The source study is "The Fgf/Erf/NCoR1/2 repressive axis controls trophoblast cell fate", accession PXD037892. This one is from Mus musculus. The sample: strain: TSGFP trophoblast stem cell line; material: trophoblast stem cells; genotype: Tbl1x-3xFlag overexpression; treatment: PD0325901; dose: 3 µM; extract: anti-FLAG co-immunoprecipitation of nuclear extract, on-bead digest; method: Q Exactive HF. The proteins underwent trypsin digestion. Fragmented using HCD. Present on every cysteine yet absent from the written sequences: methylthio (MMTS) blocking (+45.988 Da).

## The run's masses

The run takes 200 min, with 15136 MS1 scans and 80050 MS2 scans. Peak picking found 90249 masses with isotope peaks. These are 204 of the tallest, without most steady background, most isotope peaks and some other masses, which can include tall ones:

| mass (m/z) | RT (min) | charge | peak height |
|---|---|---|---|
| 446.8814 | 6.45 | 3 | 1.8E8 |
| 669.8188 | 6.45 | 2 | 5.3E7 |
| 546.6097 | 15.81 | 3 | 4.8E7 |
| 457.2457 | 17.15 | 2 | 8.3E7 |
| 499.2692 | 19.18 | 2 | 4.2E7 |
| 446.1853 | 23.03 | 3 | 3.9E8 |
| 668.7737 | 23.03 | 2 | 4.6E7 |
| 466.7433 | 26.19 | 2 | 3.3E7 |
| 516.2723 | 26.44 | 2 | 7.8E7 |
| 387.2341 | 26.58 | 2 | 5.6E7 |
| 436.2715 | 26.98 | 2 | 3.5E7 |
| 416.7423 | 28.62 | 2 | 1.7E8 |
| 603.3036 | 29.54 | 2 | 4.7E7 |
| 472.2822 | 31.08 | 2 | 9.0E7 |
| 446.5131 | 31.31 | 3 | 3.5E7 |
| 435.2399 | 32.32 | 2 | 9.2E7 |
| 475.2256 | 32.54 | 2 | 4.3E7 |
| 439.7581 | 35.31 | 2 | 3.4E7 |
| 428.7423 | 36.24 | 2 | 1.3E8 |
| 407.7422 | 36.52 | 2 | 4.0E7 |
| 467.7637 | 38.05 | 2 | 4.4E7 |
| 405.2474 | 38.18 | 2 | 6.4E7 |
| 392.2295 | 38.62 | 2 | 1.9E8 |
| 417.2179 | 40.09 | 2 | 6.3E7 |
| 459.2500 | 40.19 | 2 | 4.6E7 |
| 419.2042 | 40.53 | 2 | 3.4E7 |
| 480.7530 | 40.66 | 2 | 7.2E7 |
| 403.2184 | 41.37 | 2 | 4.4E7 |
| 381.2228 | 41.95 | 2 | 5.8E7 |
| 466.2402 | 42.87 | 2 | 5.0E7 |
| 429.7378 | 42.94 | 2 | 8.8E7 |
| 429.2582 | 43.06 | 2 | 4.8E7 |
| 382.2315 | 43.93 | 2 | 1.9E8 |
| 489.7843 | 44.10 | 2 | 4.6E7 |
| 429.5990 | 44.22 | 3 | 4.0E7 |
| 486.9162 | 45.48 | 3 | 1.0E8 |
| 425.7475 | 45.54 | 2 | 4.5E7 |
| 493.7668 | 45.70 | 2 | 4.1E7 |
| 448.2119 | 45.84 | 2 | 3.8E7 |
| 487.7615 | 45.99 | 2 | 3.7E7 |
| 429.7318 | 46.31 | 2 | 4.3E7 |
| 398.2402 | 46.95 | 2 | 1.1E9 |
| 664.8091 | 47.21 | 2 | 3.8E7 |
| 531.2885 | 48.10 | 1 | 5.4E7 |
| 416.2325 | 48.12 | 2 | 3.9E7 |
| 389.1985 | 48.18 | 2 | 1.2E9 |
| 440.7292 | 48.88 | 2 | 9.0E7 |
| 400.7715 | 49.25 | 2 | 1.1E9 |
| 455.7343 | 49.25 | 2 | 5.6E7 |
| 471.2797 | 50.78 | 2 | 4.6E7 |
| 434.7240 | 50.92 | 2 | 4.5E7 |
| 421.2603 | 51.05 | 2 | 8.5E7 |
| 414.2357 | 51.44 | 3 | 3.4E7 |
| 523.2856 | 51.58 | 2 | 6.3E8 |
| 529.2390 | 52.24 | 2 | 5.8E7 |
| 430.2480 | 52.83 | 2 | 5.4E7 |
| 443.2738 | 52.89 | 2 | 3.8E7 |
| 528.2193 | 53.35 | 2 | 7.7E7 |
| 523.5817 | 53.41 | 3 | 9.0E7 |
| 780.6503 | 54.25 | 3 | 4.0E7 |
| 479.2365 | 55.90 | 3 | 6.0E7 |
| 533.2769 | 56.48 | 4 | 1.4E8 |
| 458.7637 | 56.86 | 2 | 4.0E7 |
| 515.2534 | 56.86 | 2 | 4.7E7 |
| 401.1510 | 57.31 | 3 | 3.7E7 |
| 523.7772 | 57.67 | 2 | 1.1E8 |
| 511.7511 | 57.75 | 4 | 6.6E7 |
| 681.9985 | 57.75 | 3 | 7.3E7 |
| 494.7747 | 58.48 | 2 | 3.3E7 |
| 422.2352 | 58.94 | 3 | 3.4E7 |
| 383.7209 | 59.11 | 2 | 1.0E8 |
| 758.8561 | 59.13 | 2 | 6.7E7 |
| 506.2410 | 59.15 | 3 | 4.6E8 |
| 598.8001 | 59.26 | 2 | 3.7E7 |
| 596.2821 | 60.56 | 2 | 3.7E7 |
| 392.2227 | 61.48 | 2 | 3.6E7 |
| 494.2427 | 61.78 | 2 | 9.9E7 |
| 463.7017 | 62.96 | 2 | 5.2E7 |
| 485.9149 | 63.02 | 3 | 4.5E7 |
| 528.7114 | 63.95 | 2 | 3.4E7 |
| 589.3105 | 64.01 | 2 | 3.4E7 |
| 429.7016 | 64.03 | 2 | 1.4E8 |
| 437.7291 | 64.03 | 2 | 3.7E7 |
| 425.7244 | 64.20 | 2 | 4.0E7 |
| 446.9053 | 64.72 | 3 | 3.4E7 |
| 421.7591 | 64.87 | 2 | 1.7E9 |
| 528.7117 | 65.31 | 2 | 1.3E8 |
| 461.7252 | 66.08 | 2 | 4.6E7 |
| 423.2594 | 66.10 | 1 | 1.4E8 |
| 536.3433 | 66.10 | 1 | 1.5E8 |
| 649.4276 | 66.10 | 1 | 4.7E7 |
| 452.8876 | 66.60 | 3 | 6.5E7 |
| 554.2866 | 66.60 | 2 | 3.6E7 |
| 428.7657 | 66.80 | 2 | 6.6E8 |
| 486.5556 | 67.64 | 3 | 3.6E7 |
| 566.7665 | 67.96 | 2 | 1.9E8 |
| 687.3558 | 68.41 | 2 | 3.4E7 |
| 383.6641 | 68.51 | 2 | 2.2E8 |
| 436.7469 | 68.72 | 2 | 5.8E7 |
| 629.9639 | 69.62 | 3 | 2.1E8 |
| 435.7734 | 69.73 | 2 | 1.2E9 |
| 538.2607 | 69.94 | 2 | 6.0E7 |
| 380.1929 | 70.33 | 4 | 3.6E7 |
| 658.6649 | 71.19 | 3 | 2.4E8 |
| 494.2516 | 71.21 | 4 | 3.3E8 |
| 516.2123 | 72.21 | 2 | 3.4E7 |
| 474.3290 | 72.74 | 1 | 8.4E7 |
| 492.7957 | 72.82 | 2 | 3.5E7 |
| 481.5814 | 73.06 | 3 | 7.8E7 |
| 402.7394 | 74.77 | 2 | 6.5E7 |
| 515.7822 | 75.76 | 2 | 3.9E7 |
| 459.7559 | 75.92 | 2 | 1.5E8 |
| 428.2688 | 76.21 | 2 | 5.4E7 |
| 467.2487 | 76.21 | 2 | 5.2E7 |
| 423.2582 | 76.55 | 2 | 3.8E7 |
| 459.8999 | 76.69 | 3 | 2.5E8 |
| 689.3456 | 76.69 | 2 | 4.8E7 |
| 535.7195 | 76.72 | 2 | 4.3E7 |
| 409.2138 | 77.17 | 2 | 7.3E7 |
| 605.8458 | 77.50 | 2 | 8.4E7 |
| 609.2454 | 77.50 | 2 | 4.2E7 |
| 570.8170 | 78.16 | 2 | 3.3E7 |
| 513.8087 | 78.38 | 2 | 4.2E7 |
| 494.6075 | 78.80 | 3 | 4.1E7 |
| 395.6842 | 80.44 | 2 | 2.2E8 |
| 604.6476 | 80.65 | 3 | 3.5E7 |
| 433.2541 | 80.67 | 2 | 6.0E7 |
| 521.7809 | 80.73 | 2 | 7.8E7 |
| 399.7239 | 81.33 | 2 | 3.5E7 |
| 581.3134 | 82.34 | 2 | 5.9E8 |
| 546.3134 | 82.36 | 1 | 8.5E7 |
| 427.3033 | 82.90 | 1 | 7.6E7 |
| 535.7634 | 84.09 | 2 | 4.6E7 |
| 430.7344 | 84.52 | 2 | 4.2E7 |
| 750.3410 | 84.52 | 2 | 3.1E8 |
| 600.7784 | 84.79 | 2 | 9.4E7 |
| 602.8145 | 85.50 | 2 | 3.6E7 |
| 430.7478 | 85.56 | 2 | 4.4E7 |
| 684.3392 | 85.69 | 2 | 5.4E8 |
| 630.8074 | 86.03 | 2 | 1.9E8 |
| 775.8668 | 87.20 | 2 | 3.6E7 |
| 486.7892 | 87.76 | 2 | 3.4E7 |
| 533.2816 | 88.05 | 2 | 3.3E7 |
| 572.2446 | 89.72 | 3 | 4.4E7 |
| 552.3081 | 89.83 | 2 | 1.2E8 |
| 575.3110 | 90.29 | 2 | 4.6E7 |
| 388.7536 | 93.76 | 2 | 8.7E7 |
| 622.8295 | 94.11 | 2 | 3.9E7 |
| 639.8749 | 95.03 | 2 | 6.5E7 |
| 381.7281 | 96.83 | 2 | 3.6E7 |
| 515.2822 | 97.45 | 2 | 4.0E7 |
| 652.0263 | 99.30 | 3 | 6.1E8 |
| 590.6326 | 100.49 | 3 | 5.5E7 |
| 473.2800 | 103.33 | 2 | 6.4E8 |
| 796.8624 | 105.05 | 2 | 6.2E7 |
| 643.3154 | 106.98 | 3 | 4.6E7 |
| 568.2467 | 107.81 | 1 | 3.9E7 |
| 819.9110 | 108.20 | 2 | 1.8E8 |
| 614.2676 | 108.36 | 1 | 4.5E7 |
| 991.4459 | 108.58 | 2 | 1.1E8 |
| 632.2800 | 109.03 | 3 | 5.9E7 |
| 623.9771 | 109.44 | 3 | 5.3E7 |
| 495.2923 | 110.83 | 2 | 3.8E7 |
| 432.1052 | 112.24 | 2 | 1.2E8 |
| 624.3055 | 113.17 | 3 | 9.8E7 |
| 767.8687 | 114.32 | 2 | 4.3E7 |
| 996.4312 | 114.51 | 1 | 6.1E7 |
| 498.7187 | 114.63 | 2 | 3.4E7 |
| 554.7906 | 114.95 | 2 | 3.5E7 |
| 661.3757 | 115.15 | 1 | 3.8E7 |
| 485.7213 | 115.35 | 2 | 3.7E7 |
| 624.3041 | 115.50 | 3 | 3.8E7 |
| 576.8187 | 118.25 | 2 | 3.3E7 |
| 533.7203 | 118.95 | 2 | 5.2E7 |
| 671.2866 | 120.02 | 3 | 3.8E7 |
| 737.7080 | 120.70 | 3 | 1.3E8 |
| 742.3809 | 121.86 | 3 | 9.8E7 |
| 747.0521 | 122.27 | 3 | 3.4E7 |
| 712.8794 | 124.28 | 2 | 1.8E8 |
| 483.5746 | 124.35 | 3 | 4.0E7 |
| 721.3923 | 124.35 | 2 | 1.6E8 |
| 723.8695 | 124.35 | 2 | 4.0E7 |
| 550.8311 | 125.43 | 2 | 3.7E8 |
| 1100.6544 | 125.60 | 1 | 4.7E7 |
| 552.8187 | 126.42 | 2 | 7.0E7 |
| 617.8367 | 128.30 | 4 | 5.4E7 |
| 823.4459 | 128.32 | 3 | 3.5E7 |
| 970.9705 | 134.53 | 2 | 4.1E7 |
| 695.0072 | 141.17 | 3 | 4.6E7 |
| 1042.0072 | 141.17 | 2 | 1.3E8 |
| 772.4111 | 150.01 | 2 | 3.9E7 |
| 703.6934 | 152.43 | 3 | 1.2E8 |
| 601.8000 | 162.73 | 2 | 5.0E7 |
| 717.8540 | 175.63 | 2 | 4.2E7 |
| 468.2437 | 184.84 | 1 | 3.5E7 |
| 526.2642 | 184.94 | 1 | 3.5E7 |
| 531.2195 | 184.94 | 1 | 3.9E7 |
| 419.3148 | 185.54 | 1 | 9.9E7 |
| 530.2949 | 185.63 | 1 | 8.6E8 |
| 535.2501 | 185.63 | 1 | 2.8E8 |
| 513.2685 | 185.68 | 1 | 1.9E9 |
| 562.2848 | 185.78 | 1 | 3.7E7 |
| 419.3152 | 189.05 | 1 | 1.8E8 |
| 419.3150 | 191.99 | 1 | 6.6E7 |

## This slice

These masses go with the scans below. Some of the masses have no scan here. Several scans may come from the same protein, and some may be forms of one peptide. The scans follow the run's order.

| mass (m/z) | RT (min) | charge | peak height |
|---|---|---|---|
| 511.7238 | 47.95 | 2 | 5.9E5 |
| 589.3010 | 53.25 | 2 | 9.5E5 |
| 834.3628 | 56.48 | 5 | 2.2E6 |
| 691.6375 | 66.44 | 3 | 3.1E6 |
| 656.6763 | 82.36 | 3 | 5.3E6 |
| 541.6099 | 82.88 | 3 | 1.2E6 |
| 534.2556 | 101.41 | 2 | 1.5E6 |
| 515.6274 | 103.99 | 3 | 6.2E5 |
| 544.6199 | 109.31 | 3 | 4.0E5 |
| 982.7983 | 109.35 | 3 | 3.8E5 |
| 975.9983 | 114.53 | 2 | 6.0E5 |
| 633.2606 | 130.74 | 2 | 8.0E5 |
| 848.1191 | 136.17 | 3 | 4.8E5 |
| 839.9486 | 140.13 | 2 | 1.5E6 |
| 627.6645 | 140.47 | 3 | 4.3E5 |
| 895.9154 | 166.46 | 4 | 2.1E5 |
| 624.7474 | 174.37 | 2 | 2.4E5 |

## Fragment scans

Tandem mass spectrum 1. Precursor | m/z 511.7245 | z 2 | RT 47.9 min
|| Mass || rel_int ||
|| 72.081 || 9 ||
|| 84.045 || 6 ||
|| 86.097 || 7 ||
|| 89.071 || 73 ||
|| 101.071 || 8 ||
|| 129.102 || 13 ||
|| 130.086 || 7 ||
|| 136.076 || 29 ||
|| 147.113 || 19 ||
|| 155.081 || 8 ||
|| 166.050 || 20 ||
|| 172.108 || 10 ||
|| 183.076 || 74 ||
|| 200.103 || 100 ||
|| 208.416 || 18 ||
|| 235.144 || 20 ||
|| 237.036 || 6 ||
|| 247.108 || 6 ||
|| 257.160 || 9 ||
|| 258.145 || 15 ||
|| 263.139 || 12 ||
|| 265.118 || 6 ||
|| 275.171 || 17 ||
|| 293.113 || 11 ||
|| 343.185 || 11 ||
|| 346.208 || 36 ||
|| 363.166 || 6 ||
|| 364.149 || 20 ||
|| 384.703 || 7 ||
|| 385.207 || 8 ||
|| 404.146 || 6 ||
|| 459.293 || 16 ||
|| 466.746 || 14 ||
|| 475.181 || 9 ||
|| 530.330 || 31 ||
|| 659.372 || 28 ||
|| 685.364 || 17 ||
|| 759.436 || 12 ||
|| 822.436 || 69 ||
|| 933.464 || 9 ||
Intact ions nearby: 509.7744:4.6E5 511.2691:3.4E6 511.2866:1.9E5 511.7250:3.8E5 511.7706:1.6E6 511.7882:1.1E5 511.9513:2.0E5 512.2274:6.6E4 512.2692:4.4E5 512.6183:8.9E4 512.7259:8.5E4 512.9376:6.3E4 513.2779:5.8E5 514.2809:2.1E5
Ion assignments: 685.36: y6 | 343.19: y6^2 | 237.04: b2 +SC | 257.16: y2-NH3 | 384.70: y7-H2O^2 | 72.08: immonium V | 84.05: immonium E-H2O
Assignment: SCTPNAEVR, probability 90%
Protein: Histone-lysine N-methyltransferase SETD5 (Setd5, Q5XJV7) (or a close relative)
Probable second peptide in the scan: AQYEALAQK, charge 2, m/z 511.27; its peaks: 147.11: y1 | 200.10: b2 | 275.17: y2 | 346.21: y3 | 363.17: b3 | 459.29: y4 | 530.33: y5 | 659.37: y6 | 822.44: y7

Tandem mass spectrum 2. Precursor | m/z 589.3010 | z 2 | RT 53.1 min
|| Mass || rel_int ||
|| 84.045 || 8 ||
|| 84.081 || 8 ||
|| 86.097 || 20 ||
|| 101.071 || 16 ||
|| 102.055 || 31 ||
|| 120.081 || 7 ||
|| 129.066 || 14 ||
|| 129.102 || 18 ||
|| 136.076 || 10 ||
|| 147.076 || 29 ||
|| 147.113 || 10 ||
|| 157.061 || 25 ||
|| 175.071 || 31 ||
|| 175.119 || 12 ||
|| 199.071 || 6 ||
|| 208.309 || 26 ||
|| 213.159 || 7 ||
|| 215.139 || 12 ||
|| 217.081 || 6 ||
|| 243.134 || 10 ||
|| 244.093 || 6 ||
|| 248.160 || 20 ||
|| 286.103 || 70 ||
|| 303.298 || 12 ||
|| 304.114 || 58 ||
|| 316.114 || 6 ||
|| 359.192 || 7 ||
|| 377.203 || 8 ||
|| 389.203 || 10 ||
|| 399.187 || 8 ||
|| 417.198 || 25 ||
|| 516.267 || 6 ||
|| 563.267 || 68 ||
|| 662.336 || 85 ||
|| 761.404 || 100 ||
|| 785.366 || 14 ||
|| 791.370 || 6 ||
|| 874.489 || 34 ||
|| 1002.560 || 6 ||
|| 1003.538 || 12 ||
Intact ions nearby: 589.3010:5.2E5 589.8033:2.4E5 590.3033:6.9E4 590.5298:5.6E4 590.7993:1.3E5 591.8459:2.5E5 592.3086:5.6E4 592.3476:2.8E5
Ion assignments: 147.11: y1 +K | 248.16: y2 +T | 377.20: y3 +E | 563.27: y5 +GE | 662.34: y6 +V | 761.40: y7 +V | 874.49: y8 +I | 1003.54: y9 +E | 175.07: b2 +SS | 304.11: b3 +E | 417.20: b4 +I | 516.27: b5 +V | 129.10: y1-H2O | 359.19: y3-H2O | 157.06: b2-H2O | 286.10: b3-H2O | 399.19: b4-H2O | 147.08: a2 | 389.20: a4 | 199.07: SE-H2O internal | 213.16: IV internal | 215.14: EI-CO internal | 217.08: SE internal | 243.13: EI internal | 316.11: GEE internal | 84.05: immonium E-H2O | 84.08: immonium K-NH3 | 86.10: immonium L/I | 102.06: immonium E
Assignment: SSEIVVGEETK, probability 99%
Protein: Histone-lysine N-methyltransferase SETD5 (Setd5, Q5XJV7)

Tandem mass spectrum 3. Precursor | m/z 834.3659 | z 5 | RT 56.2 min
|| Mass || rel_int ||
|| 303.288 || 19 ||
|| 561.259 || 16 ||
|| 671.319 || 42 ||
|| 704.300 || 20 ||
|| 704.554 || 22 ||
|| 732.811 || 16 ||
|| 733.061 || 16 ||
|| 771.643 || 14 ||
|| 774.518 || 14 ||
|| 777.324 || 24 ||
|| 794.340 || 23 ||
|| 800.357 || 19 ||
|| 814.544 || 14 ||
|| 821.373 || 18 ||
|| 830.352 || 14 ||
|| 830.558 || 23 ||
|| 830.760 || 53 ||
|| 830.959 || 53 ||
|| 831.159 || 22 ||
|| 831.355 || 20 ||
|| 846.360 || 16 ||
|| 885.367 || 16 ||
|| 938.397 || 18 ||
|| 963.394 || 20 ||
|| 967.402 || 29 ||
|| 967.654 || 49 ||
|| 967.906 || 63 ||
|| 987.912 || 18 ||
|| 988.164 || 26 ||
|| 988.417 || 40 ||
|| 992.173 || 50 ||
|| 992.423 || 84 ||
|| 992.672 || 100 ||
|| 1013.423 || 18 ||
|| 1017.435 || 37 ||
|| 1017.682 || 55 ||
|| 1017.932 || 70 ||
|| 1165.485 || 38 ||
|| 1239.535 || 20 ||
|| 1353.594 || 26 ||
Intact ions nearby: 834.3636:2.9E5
Ion assignments: 671.32: y6 | 800.36: y7 +E | 987.91: y17^2 | 1165.49: y20^2 +PEE | 777.32: y20^3 | 938.40: y24^3 | 1239.54: b11 | 1353.59: b12 +N | 846.36: b15-NH3^2 | 830.35: precursor-H2O^5 | 830.56: precursor-NH3^5 | 830.76: precursor-NH3^5+i | 830.96: precursor-NH3^5+2i | 831.16: precursor-NH3^5+3i | 988.42: y17^2+i
Assignment: VTVSNEHEEVDNPEEKPEEEEKEEATDDQENSAHSR at M+2, probability 60%
Protein: Histone-lysine N-methyltransferase SETD5 (Setd5, Q5XJV7), if the peptide is right

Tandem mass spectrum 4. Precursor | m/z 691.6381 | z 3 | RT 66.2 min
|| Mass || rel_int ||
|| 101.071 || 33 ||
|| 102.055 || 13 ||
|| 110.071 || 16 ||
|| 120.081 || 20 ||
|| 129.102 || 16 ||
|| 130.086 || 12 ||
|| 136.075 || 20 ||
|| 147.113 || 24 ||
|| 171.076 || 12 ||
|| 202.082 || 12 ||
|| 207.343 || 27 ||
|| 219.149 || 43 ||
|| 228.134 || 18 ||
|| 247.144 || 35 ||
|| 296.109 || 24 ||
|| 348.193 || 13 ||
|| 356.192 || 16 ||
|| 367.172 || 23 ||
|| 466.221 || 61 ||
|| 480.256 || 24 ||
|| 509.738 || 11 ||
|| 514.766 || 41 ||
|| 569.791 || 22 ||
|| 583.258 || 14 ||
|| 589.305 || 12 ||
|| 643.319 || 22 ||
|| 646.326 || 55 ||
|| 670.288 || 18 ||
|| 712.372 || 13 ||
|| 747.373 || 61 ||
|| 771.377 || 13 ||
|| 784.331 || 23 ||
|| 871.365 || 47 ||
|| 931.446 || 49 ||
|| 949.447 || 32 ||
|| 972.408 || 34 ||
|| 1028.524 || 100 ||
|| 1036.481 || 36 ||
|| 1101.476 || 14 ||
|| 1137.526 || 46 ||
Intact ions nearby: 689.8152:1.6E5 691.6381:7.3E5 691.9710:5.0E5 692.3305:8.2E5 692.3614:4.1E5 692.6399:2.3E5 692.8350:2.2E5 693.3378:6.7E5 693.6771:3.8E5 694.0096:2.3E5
Ion assignments: 147.11: y1 +K | 296.11: y2 +C | 583.26: y5 +SSI | 670.29: y6 +S | 784.33: y7 +N | 871.37: y8 +S | 972.41: y9 +T | 367.17: b3 +TQH | 480.26: b4 +L | 643.32: b5 +Y | 771.38: b6 +Q | 129.10: y1-H2O | 130.09: y1-NH3 | 101.07: immonium Q | 102.06: immonium E | 110.07: immonium H | 136.08: immonium Y
Assignment: TQHLYQSNETSNSSSICK, probability 99%
Protein: Histone-lysine N-methyltransferase SETD5 (Setd5, Q5XJV7)

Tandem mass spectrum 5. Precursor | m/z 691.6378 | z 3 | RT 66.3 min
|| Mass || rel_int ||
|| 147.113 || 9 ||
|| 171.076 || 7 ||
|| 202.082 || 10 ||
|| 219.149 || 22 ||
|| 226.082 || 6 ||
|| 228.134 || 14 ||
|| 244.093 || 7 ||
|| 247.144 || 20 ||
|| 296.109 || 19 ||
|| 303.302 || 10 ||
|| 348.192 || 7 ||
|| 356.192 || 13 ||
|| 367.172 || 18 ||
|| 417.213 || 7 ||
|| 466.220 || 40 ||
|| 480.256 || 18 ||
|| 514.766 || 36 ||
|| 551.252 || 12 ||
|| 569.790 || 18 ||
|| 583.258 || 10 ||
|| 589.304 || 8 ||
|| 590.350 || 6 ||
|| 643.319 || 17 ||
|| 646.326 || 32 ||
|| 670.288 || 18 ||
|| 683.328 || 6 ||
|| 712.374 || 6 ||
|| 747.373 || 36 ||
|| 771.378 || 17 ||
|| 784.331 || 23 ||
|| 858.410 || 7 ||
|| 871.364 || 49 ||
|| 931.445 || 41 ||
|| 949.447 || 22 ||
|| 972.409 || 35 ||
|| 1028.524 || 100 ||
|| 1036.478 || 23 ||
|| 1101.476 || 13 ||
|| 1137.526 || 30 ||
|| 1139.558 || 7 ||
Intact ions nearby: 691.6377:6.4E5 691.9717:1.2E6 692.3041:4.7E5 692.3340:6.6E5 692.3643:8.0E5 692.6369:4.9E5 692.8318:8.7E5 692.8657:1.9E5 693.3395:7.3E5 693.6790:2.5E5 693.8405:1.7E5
The same precursor as scan 4 and at about the same time. Shared peaks include that scan's b6, y1, y2, y5, y6, y7, y8 and y9.
Ion assignments: 147.11: y1 +K | 296.11: y2 +C | 583.26: y5 +SSI | 670.29: y6 +S | 784.33: y7 +N | 871.36: y8 +S | 972.41: y9 +T | 367.17: b3 +TQH | 480.26: b4 +L | 643.32: b5 +Y | 771.38: b6 +Q | 858.41: b7 +S | 551.25: b9^2 +NE
Assignment: TQHLYQSNETSNSSSICK, probability 99%
Protein: Histone-lysine N-methyltransferase SETD5 (Setd5, Q5XJV7)

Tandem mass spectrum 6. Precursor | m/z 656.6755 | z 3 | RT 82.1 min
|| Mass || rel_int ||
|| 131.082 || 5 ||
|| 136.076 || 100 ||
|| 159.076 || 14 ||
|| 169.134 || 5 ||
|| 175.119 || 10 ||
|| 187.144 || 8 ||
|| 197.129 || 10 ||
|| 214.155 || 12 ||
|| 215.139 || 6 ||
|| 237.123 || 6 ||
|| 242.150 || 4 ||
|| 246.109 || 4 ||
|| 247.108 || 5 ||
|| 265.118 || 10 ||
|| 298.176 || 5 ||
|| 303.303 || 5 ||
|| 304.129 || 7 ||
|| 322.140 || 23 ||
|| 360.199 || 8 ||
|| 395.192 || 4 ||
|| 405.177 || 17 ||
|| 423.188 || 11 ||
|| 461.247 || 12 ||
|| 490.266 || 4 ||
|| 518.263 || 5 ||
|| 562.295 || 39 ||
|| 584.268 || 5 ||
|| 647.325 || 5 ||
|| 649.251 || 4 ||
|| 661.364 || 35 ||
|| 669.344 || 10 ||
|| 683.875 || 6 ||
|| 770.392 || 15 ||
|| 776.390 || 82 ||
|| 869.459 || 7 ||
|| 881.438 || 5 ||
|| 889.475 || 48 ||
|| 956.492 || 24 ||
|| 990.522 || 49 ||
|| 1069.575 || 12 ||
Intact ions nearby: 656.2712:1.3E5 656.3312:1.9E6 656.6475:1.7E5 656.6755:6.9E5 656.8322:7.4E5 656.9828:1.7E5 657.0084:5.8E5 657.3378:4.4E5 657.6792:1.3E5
Ion assignments: 175.12: y1 +R | 669.34: y6 | 770.39: y7 +T | 869.46: y8 +V | 956.49: y9 +S | 1069.58: y10 +I | 683.88: y13^2 +PTV | 242.15: b2 +QL | 776.39: y15-NH3^2 | 584.27: b6-H2O | 881.44: b9-H2O | 214.16: a2 | 246.11: TGS internal | 298.18: PTV internal
Assignment: QLTGSDPTVISVTGSHVNR, probability 90%
Protein: Histone-lysine N-methyltransferase SETD5 (Setd5, Q5XJV7)

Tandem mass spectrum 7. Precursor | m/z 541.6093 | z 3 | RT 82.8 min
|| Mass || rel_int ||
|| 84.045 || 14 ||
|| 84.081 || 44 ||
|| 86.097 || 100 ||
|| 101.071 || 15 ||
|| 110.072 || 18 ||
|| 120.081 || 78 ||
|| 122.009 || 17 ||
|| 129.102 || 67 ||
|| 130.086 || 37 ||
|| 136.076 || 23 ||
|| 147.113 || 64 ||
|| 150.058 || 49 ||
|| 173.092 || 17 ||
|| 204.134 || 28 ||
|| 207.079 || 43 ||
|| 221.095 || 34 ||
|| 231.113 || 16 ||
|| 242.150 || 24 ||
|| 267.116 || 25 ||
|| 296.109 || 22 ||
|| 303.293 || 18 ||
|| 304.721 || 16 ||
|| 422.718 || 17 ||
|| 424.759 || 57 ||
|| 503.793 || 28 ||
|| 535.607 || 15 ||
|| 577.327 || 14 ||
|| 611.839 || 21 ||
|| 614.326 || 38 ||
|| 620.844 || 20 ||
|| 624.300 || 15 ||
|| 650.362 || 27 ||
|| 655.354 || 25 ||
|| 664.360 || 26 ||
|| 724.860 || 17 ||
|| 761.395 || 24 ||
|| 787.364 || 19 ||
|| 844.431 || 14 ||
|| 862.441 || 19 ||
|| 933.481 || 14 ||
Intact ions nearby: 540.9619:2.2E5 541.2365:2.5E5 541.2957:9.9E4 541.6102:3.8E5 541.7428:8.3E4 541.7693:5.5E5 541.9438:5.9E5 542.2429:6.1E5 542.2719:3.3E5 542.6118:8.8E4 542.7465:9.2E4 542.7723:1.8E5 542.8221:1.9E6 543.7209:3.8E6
Ion assignments: 147.11: y1 +K | 296.11: y2 +C | 424.76: b7^2 | 503.79: b9^2 +GT | 577.33: b10^2 +F | 620.84: b11^2 +S | 664.36: b12^2 +S | 129.10: y1-H2O | 130.09: y1-NH3 | 724.86: y13-H2O^2 | 611.84: b11-H2O^2 | 655.35: b12-H2O^2 | 535.61: precursor-H2O^3 | 84.08: immonium K-NH3 | 86.10: immonium L/I | 120.08: immonium F
Assignment: RRPLLPDGTFSSCK, probability 90%
Protein: Histone-lysine N-methyltransferase SETD5 (Setd5, Q5XJV7)

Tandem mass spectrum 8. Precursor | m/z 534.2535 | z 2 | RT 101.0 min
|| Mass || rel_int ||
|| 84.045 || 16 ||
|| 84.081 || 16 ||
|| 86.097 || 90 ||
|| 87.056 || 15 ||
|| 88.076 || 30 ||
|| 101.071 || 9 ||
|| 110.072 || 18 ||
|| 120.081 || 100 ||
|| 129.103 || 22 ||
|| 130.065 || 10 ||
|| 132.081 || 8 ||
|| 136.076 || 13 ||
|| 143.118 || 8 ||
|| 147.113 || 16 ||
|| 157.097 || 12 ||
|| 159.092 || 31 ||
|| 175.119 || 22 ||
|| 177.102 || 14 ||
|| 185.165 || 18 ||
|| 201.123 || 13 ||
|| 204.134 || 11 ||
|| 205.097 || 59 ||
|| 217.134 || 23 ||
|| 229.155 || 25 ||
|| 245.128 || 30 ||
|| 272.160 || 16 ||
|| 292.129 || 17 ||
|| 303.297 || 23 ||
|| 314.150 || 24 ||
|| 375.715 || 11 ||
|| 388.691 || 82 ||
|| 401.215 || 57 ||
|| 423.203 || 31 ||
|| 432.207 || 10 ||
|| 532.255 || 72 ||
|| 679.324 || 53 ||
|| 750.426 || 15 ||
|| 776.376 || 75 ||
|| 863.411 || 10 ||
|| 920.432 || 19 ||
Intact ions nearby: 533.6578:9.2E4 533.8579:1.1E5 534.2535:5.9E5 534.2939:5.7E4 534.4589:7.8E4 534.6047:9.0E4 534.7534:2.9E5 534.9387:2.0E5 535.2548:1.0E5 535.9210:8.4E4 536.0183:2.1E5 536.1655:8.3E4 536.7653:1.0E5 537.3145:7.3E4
Ion assignments: 175.12: y1 +R | 401.22: y3 +PE | 532.26: y4 +M | 679.32: y5 +F | 776.38: y6 +P | 388.69: y6^2 | 863.41: y7 +S | 432.21: y7^2 | 920.43: y8 +G | 205.10: b2 +FG | 292.13: b3 +S | 423.20: y7-H2O^2 | 177.10: a2 | 217.13: PF-CO internal | 245.13: PF internal | 84.05: immonium E-H2O | 120.08: immonium F
Assignment: FGSPFMPER, probability 99%
Protein: Histone-lysine N-methyltransferase SETD5 (Setd5, Q5XJV7)

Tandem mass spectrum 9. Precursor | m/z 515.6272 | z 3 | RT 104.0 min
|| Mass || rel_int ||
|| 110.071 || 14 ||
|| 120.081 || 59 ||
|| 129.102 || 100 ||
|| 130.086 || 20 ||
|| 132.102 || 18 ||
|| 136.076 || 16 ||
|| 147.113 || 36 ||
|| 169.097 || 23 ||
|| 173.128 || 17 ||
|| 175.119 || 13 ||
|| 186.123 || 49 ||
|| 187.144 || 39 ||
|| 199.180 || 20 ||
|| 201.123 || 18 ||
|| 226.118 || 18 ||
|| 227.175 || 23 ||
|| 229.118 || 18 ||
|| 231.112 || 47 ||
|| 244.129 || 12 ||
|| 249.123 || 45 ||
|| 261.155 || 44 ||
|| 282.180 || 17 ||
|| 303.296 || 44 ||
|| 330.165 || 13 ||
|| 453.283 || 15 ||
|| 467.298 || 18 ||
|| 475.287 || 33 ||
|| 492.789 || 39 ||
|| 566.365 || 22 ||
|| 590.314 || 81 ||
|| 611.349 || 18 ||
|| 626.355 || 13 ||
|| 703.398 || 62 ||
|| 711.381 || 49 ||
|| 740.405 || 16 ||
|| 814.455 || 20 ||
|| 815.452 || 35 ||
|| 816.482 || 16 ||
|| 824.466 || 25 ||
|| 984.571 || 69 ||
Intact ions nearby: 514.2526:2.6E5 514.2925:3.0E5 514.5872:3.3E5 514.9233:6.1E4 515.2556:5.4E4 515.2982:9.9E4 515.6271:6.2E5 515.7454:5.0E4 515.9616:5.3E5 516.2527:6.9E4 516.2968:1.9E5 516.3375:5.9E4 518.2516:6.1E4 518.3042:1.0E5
Ion assignments: 147.11: y1 +K | 261.16: y2 +N | 475.29: y4 +TI | 590.31: y5 +D | 703.40: y6 +L | 816.48: y7 +I | 984.57: y9 +PA | 492.79: y9^2 | 129.10: y1-H2O | 130.09: y1-NH3 | 244.13: y2-NH3 | 711.38: b7-H2O | 824.47: b8-H2O | 249.12: a2 | 169.10: PA internal | 186.12: GK internal | 199.18: IL-CO internal | 201.12: LD-CO internal | 227.18: IL internal | 229.12: LD internal | 282.18: PAI internal | 330.17: LDT internal | 120.08: immonium F
Assignment: EFVGKPAILDTINK, probability 98%
Protein: Histone-lysine N-methyltransferase SETD5 (Setd5, Q5XJV7)

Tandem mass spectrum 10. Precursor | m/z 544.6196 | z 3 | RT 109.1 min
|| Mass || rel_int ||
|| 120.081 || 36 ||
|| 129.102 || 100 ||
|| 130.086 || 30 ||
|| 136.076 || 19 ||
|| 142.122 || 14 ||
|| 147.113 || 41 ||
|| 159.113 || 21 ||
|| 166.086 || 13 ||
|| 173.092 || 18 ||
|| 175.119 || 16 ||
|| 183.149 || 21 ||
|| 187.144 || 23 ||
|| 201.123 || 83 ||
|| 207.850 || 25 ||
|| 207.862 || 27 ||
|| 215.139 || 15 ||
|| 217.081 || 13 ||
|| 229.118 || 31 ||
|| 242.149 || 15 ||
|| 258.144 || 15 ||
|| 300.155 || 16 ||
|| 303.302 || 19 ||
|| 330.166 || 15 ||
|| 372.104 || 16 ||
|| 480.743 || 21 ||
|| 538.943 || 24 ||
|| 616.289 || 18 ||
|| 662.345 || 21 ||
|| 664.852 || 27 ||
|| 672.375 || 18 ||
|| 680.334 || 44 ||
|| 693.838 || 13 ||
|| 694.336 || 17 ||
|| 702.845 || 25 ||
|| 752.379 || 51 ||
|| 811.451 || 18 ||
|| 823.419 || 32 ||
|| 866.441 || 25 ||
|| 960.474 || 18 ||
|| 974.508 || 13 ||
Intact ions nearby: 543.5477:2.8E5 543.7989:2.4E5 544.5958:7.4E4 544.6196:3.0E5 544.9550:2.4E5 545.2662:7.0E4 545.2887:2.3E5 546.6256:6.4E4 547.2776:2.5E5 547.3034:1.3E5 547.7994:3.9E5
Ion assignments: 147.11: y1 +K | 752.38: y6 | 823.42: y7 +A | 960.47: y8 +H | 480.74: y8^2 | 702.85: y12^2 | 672.38: b6 | 129.10: y1-H2O | 130.09: y1-NH3 | 258.14: y2-H2O | 693.84: y12-H2O^2 | 694.34: y12-NH3^2 | 538.94: precursor-NH3^3 | 300.16: VEA internal | 330.17: ESL internal | 120.08: immonium F
Assignment: KVEAIMHAFESLEK, probability 90%
Protein: Histone-lysine N-methyltransferase SETD5 (Setd5, Q5XJV7)

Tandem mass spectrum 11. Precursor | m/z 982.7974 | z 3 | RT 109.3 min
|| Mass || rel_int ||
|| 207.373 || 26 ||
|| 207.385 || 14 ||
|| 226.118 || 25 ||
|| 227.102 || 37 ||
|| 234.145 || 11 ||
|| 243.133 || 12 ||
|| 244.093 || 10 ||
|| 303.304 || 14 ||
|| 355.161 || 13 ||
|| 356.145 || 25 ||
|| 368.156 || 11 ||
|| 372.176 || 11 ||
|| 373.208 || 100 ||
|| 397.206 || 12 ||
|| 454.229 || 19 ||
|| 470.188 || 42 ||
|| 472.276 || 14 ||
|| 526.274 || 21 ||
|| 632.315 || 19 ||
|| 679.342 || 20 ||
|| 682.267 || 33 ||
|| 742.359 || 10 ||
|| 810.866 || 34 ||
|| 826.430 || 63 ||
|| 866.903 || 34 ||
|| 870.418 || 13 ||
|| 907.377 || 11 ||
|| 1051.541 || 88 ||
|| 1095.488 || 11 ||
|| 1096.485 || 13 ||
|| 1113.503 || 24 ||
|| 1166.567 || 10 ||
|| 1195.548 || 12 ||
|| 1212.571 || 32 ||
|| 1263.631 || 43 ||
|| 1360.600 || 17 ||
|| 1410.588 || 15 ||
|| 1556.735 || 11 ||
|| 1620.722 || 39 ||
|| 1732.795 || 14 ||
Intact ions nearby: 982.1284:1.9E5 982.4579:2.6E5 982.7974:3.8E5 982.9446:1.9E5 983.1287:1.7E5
Ion assignments: 373.21: y3 +PEK | 472.28: y4 +V | 826.43: y7 +PQE | 1051.54: y9 +PQ | 526.27: y9^2 | 1166.57: y10 +D | 632.32: y11^2 +P | 1732.80: y15 | 866.90: y15^2 | 243.13: b2 +EL | 372.18: b3 +E | 742.36: b6 +LEQ | 870.42: b7 +Q | 1113.50: b9 +NE | 1212.57: b10 +V | 1095.49: b9-H2O | 1096.49: b9-NH3 | 1195.55: b10-NH3 | 226.12: PQ internal | 227.10: PE internal | 244.09: NE internal | 355.16: PQE internal | 356.15: PEE internal | 454.23: PQEV internal | 470.19: PEEN internal | 679.34: PQPQEV internal | 682.27: PEENPD internal
Assignment: ELELEQQNEVPEENPDPQPQEVPEK at M+2, probability 99%
Protein: Histone-lysine N-methyltransferase SETD5 (Setd5, Q5XJV7)

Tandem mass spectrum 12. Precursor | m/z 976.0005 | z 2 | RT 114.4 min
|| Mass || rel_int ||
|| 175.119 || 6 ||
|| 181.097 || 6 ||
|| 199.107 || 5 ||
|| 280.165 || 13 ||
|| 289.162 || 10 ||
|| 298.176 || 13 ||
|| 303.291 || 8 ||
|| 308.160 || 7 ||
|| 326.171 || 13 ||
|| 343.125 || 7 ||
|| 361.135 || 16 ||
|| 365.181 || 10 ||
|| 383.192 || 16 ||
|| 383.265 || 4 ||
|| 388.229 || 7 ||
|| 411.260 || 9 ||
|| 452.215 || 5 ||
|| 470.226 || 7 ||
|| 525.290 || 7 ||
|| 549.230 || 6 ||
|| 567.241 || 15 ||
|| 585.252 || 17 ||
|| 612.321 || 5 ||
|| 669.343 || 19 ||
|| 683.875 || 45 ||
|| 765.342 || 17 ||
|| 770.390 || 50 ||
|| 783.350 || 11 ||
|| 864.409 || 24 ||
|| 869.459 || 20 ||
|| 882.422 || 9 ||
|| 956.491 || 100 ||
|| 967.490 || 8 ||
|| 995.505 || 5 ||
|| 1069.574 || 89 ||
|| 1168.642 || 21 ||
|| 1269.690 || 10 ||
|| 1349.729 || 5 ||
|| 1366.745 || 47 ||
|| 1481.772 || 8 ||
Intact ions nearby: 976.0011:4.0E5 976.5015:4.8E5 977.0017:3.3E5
Relative to scan 6, this peptide measures about 17.02 Da lighter. Recurring here: scan 6's y1, y6, y7, y8, y9, y10 and y13^2.
Ion assignments: 175.12: y1 +R | 289.16: y2 +N | 388.23: y3 +V | 525.29: y4 +H | 612.32: y5 +S | 669.34: y6 +G | 770.39: y7 +T | 869.46: y8 +V | 956.49: y9 +S | 1069.57: y10 +I | 1168.64: y11 +V | 1269.69: y12 +T | 1366.75: y13 +P | 683.88: y13^2 | 1481.77: y14 +D | 326.17: b3 +[-17.0265]-QLT | 383.19: b4 +G | 470.23: b5 +S | 585.25: b6 +D | 783.35: b8 +PT | 882.42: b9 +V | 995.51: b10 +I | 1349.73: y13-NH3 | 308.16: b3-H2O | 365.18: b4-H2O | 452.22: b5-H2O | 567.24: b6-H2O | 765.34: b8-H2O | 864.41: b9-H2O | 298.18: a3 | 967.49: precursor-NH3^2 | 181.10: PT-H2O internal | 199.11: PT internal | 361.14: TGSD internal | 411.26: PTVI internal
Assignment: [-17.0265]-QLTGSDPTVISVTGSHVNR, probability 99%
Protein: Histone-lysine N-methyltransferase SETD5 (Setd5, Q5XJV7)

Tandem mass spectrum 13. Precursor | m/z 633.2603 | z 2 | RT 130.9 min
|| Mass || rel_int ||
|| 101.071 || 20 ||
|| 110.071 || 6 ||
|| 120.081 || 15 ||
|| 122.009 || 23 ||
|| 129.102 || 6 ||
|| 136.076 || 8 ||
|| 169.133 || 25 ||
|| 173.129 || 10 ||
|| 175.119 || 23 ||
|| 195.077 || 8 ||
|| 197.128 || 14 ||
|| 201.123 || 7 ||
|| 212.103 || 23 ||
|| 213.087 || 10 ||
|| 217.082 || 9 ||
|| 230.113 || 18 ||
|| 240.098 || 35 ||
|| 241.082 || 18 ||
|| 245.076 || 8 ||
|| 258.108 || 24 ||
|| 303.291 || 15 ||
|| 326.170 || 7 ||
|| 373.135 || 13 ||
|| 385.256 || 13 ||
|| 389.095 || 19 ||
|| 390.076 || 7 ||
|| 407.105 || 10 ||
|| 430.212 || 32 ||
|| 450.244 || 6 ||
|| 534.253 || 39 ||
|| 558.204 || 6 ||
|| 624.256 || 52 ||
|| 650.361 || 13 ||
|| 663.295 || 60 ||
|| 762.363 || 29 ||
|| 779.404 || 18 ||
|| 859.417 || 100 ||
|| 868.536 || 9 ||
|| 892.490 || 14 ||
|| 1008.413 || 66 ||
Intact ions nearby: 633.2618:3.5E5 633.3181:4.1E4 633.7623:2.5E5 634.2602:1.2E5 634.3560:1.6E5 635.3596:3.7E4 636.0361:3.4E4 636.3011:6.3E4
Ion assignments: 175.12: y1 +R | 385.26: y3 +PL | 534.25: y4 +C | 663.30: y5 +E | 762.36: y6 +V | 859.42: y7 +P | 430.21: y7^2 | 1008.41: y8 +C | 258.11: b2 +QE | 407.11: b3 +C | 240.10: b2-H2O | 241.08: b2-NH3 | 389.10: b3-H2O | 390.08: b3-NH3 | 101.07: a1 | 230.11: a2 | 624.26: precursor-H2O^2 | 169.13: PV-CO internal | 197.13: PV internal | 326.17: PVE internal
Assignment: QECPVECPLR, probability 99%
Protein: Histone-lysine N-methyltransferase SETD5 (Setd5, Q5XJV7)

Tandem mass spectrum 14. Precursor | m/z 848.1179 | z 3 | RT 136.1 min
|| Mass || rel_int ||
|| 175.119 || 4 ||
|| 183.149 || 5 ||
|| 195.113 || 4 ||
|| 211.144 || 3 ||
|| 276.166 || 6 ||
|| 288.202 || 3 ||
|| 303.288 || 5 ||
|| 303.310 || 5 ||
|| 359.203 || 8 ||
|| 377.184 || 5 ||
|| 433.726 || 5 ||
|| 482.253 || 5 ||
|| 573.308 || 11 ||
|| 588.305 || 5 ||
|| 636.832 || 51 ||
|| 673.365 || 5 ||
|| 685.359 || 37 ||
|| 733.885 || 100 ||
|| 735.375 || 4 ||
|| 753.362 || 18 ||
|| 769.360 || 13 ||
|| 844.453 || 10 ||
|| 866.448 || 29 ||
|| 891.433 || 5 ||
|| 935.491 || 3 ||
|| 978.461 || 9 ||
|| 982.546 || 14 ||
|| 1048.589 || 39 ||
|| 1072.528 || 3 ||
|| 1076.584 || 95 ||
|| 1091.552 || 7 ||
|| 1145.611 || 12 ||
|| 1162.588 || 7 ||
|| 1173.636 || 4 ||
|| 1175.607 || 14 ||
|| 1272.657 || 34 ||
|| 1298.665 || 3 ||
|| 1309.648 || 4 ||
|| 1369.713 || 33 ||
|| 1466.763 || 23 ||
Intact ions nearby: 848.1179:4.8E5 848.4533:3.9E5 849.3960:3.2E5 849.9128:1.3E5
Ion assignments: 175.12: y1 +R | 276.17: y2 +T | 844.45: y8 | 1175.61: y11 +PSF | 588.31: y11^2 | 1272.66: y12 +P | 636.83: y12^2 | 1369.71: y13 +P | 685.36: y13^2 | 1466.76: y14 +P | 733.89: y14^2 | 753.36: b7 | 377.18: b7^2 | 866.45: b8 +L | 433.73: b8^2 | 1076.58: b10 +PL | 1173.64: b11 +P | 1048.59: a10 | 183.15: LP-CO internal | 195.11: PP internal | 211.14: LP internal
Assignment: RNPNAAELPLPPPPSFPTIGAETR, probability 90%
Protein: Histone-lysine N-methyltransferase SETD5 (Setd5, Q5XJV7)

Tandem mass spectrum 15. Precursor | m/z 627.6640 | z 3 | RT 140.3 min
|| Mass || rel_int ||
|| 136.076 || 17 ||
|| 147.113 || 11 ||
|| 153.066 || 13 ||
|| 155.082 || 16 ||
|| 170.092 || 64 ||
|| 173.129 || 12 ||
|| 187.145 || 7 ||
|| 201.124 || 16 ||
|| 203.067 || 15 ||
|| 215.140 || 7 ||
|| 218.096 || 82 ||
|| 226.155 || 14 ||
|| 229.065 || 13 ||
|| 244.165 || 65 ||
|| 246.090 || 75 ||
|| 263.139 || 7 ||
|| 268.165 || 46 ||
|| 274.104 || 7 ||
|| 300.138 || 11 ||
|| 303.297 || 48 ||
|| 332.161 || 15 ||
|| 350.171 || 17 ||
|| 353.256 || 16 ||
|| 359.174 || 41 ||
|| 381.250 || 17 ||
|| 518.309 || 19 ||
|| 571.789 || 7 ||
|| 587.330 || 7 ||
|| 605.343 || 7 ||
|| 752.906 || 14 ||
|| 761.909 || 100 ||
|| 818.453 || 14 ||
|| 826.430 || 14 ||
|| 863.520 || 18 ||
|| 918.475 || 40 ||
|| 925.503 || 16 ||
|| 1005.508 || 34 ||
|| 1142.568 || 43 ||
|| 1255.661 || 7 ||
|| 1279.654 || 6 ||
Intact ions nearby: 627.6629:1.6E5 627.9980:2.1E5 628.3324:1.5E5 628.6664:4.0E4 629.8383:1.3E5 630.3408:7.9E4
Ion assignments: 147.11: y1 +K | 244.17: y2 +P | 918.48: y8 | 1005.51: y9 +S | 1142.57: y10 +H | 571.79: y10^2 | 1255.66: y11 +I | 761.91: y14^2 +PGL | 818.45: y15^2 +L | 246.09: b2 +NM | 359.17: b3 +L | 587.33: b11^2 | 226.16: y2-H2O | 752.91: y14-H2O^2 | 229.07: b2-NH3 | 218.10: a2 | 155.08: PG internal | 268.17: LPG internal | 381.25: LPGL internal | 518.31: PGLIH internal | 605.34: PGLIHS internal
Assignment: NMLPGLIHSPLICTTPK, probability 99%
Protein: Histone-lysine N-methyltransferase SETD5 (Setd5, Q5XJV7)

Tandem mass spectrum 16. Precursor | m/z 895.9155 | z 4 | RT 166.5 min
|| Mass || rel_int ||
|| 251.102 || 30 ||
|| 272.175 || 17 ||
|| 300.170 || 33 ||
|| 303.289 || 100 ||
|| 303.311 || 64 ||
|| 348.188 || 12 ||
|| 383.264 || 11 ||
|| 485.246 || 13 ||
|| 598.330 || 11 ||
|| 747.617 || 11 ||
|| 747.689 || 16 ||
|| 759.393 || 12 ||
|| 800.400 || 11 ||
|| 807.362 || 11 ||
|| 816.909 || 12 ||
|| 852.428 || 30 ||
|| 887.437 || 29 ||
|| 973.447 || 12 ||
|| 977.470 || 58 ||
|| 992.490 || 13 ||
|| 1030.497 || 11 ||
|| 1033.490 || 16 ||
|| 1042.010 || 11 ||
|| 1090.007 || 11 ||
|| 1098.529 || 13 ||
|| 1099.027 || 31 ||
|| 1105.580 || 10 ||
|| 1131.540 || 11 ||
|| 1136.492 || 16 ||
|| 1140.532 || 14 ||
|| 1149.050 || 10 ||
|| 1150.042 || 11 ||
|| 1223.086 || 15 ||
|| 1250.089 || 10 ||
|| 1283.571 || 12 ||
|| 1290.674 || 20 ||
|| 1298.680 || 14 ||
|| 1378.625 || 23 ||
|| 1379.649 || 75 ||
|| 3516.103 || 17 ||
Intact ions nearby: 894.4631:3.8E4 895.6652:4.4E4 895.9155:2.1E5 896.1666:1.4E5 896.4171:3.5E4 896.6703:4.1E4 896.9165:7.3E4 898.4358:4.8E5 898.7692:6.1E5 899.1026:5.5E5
Ion assignments: 348.19: y3 +SNK | 485.25: y4 +H | 598.33: y5 +L | 992.49: y8 +EQH | 1105.58: y9 +L | 1290.67: y11 +NA | 759.39: y13^2 +VQ | 816.91: y14^2 +D | 852.43: y15^2 +A | 977.47: y17^2 +YS | 1098.53: y19^2 +NQ | 1149.05: y20^2 +T | 300.17: b2 +LW | 807.36: b6 | 1136.49: b9 +EEA | 1283.57: b10 +F | 887.44: y16-NH3^2 | 1090.01: y19-NH3^2 | 1140.53: y20-NH3^2 | 1378.63: y24-NH3^2 | 272.18: a2 | 251.10: YS internal | 1099.03: y19^2+i
Assignment: LWTDQYEEAFTNQYSADVQNALEQHLHSNK at M+1, probability 98%
Protein: Histone-lysine N-methyltransferase SETD5 (Setd5, Q5XJV7)

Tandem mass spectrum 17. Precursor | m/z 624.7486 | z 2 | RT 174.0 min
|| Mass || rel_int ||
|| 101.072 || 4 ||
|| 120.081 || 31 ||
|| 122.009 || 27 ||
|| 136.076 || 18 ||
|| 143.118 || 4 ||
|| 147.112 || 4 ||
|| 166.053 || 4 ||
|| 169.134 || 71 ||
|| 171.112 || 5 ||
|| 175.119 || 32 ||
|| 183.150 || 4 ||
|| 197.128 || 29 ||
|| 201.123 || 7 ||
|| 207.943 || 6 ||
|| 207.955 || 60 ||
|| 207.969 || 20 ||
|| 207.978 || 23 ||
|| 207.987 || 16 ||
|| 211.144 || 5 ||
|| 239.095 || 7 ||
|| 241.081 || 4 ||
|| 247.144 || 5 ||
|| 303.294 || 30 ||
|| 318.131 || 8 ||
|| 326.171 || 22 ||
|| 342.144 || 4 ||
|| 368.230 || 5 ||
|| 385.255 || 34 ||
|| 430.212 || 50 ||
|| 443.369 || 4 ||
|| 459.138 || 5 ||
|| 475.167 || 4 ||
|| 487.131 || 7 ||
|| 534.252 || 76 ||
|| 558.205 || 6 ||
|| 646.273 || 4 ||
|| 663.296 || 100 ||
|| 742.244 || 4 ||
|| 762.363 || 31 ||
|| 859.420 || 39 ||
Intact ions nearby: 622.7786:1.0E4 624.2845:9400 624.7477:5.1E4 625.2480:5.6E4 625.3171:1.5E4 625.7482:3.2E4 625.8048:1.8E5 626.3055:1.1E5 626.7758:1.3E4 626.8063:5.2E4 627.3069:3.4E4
Relative to scan 13, the neutral mass is about 17.02 Da lighter. The peaks in common include scan 13's y1, y3, y4, y5, y6, y7 and y7^2. Moved by the same mass: that scan's b2 to 241.08.
Ion assignments: 175.12: y1 +R | 385.26: y3 +PL | 534.25: y4 +C | 663.30: y5 +E | 762.36: y6 +V | 859.42: y7 +P | 430.21: y7^2 | 241.08: b2 +[-17.0265]-QE | 487.13: b4 +CP | 368.23: y3-NH3 | 646.27: y5-NH3 | 459.14: a4 | 169.13: PV-CO internal | 183.15: PL-CO internal | 197.13: PV internal | 211.14: PL internal | 326.17: PVE internal | 475.17: ECPV internal | 101.07: immonium Q
Assignment: [-17.0265]-QECPVECPLR, probability 99%
Protein: Histone-lysine N-methyltransferase SETD5 (Setd5, Q5XJV7)

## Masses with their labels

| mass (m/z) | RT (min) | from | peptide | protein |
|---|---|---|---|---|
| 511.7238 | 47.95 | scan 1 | SCTPNAEVR | Setd5 (or a close relative) |
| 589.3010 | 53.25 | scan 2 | SSEIVVGEETK | Setd5 |
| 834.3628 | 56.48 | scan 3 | VTVSNEHEEVDNPEEKPEEEEKEEATDDQENSAHSR at M+2 (uncertain) | Setd5, if the peptide is right |
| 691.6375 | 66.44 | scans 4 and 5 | TQHLYQSNETSNSSSICK | Setd5 |
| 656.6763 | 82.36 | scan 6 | QLTGSDPTVISVTGSHVNR | Setd5 |
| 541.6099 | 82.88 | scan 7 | RRPLLPDGTFSSCK | Setd5 |
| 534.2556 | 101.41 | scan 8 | FGSPFMPER | Setd5 |
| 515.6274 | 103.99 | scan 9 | EFVGKPAILDTINK | Setd5 |
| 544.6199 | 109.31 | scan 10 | KVEAIMHAFESLEK | Setd5 |
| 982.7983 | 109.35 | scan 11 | ELELEQQNEVPEENPDPQPQEVPEK at M+2 | Setd5 |
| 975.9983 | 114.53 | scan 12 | [-17.0265]-QLTGSDPTVISVTGSHVNR | Setd5 |
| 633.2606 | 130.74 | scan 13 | QECPVECPLR | Setd5 |
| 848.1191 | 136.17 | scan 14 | RNPNAAELPLPPPPSFPTIGAETR | Setd5 |
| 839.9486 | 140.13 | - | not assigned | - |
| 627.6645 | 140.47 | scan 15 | NMLPGLIHSPLICTTPK | Setd5 |
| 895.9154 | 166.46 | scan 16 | LWTDQYEEAFTNQYSADVQNALEQHLHSNK at M+1 | Setd5 |
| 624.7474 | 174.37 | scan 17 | [-17.0265]-QECPVECPLR | Setd5 |

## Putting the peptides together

- Scans 1, 2, 4, 5, 6, 7, 8, 9, 10, 11, 12, 13, 14, 15, 16 and 17: 13 peptides of Histone-lysine N-methyltransferase SETD5 (Setd5, Q5XJV7). These scans cover residues 212-255, 353-361, 416-439, 447-471, 514-527, 549-559, 673-691, 715-724, 737-753, 758-766, 768-781 and 805-822 of its 1441 residues. 1 of the peptides could also come from a close relative. Scan 3 may belong here too.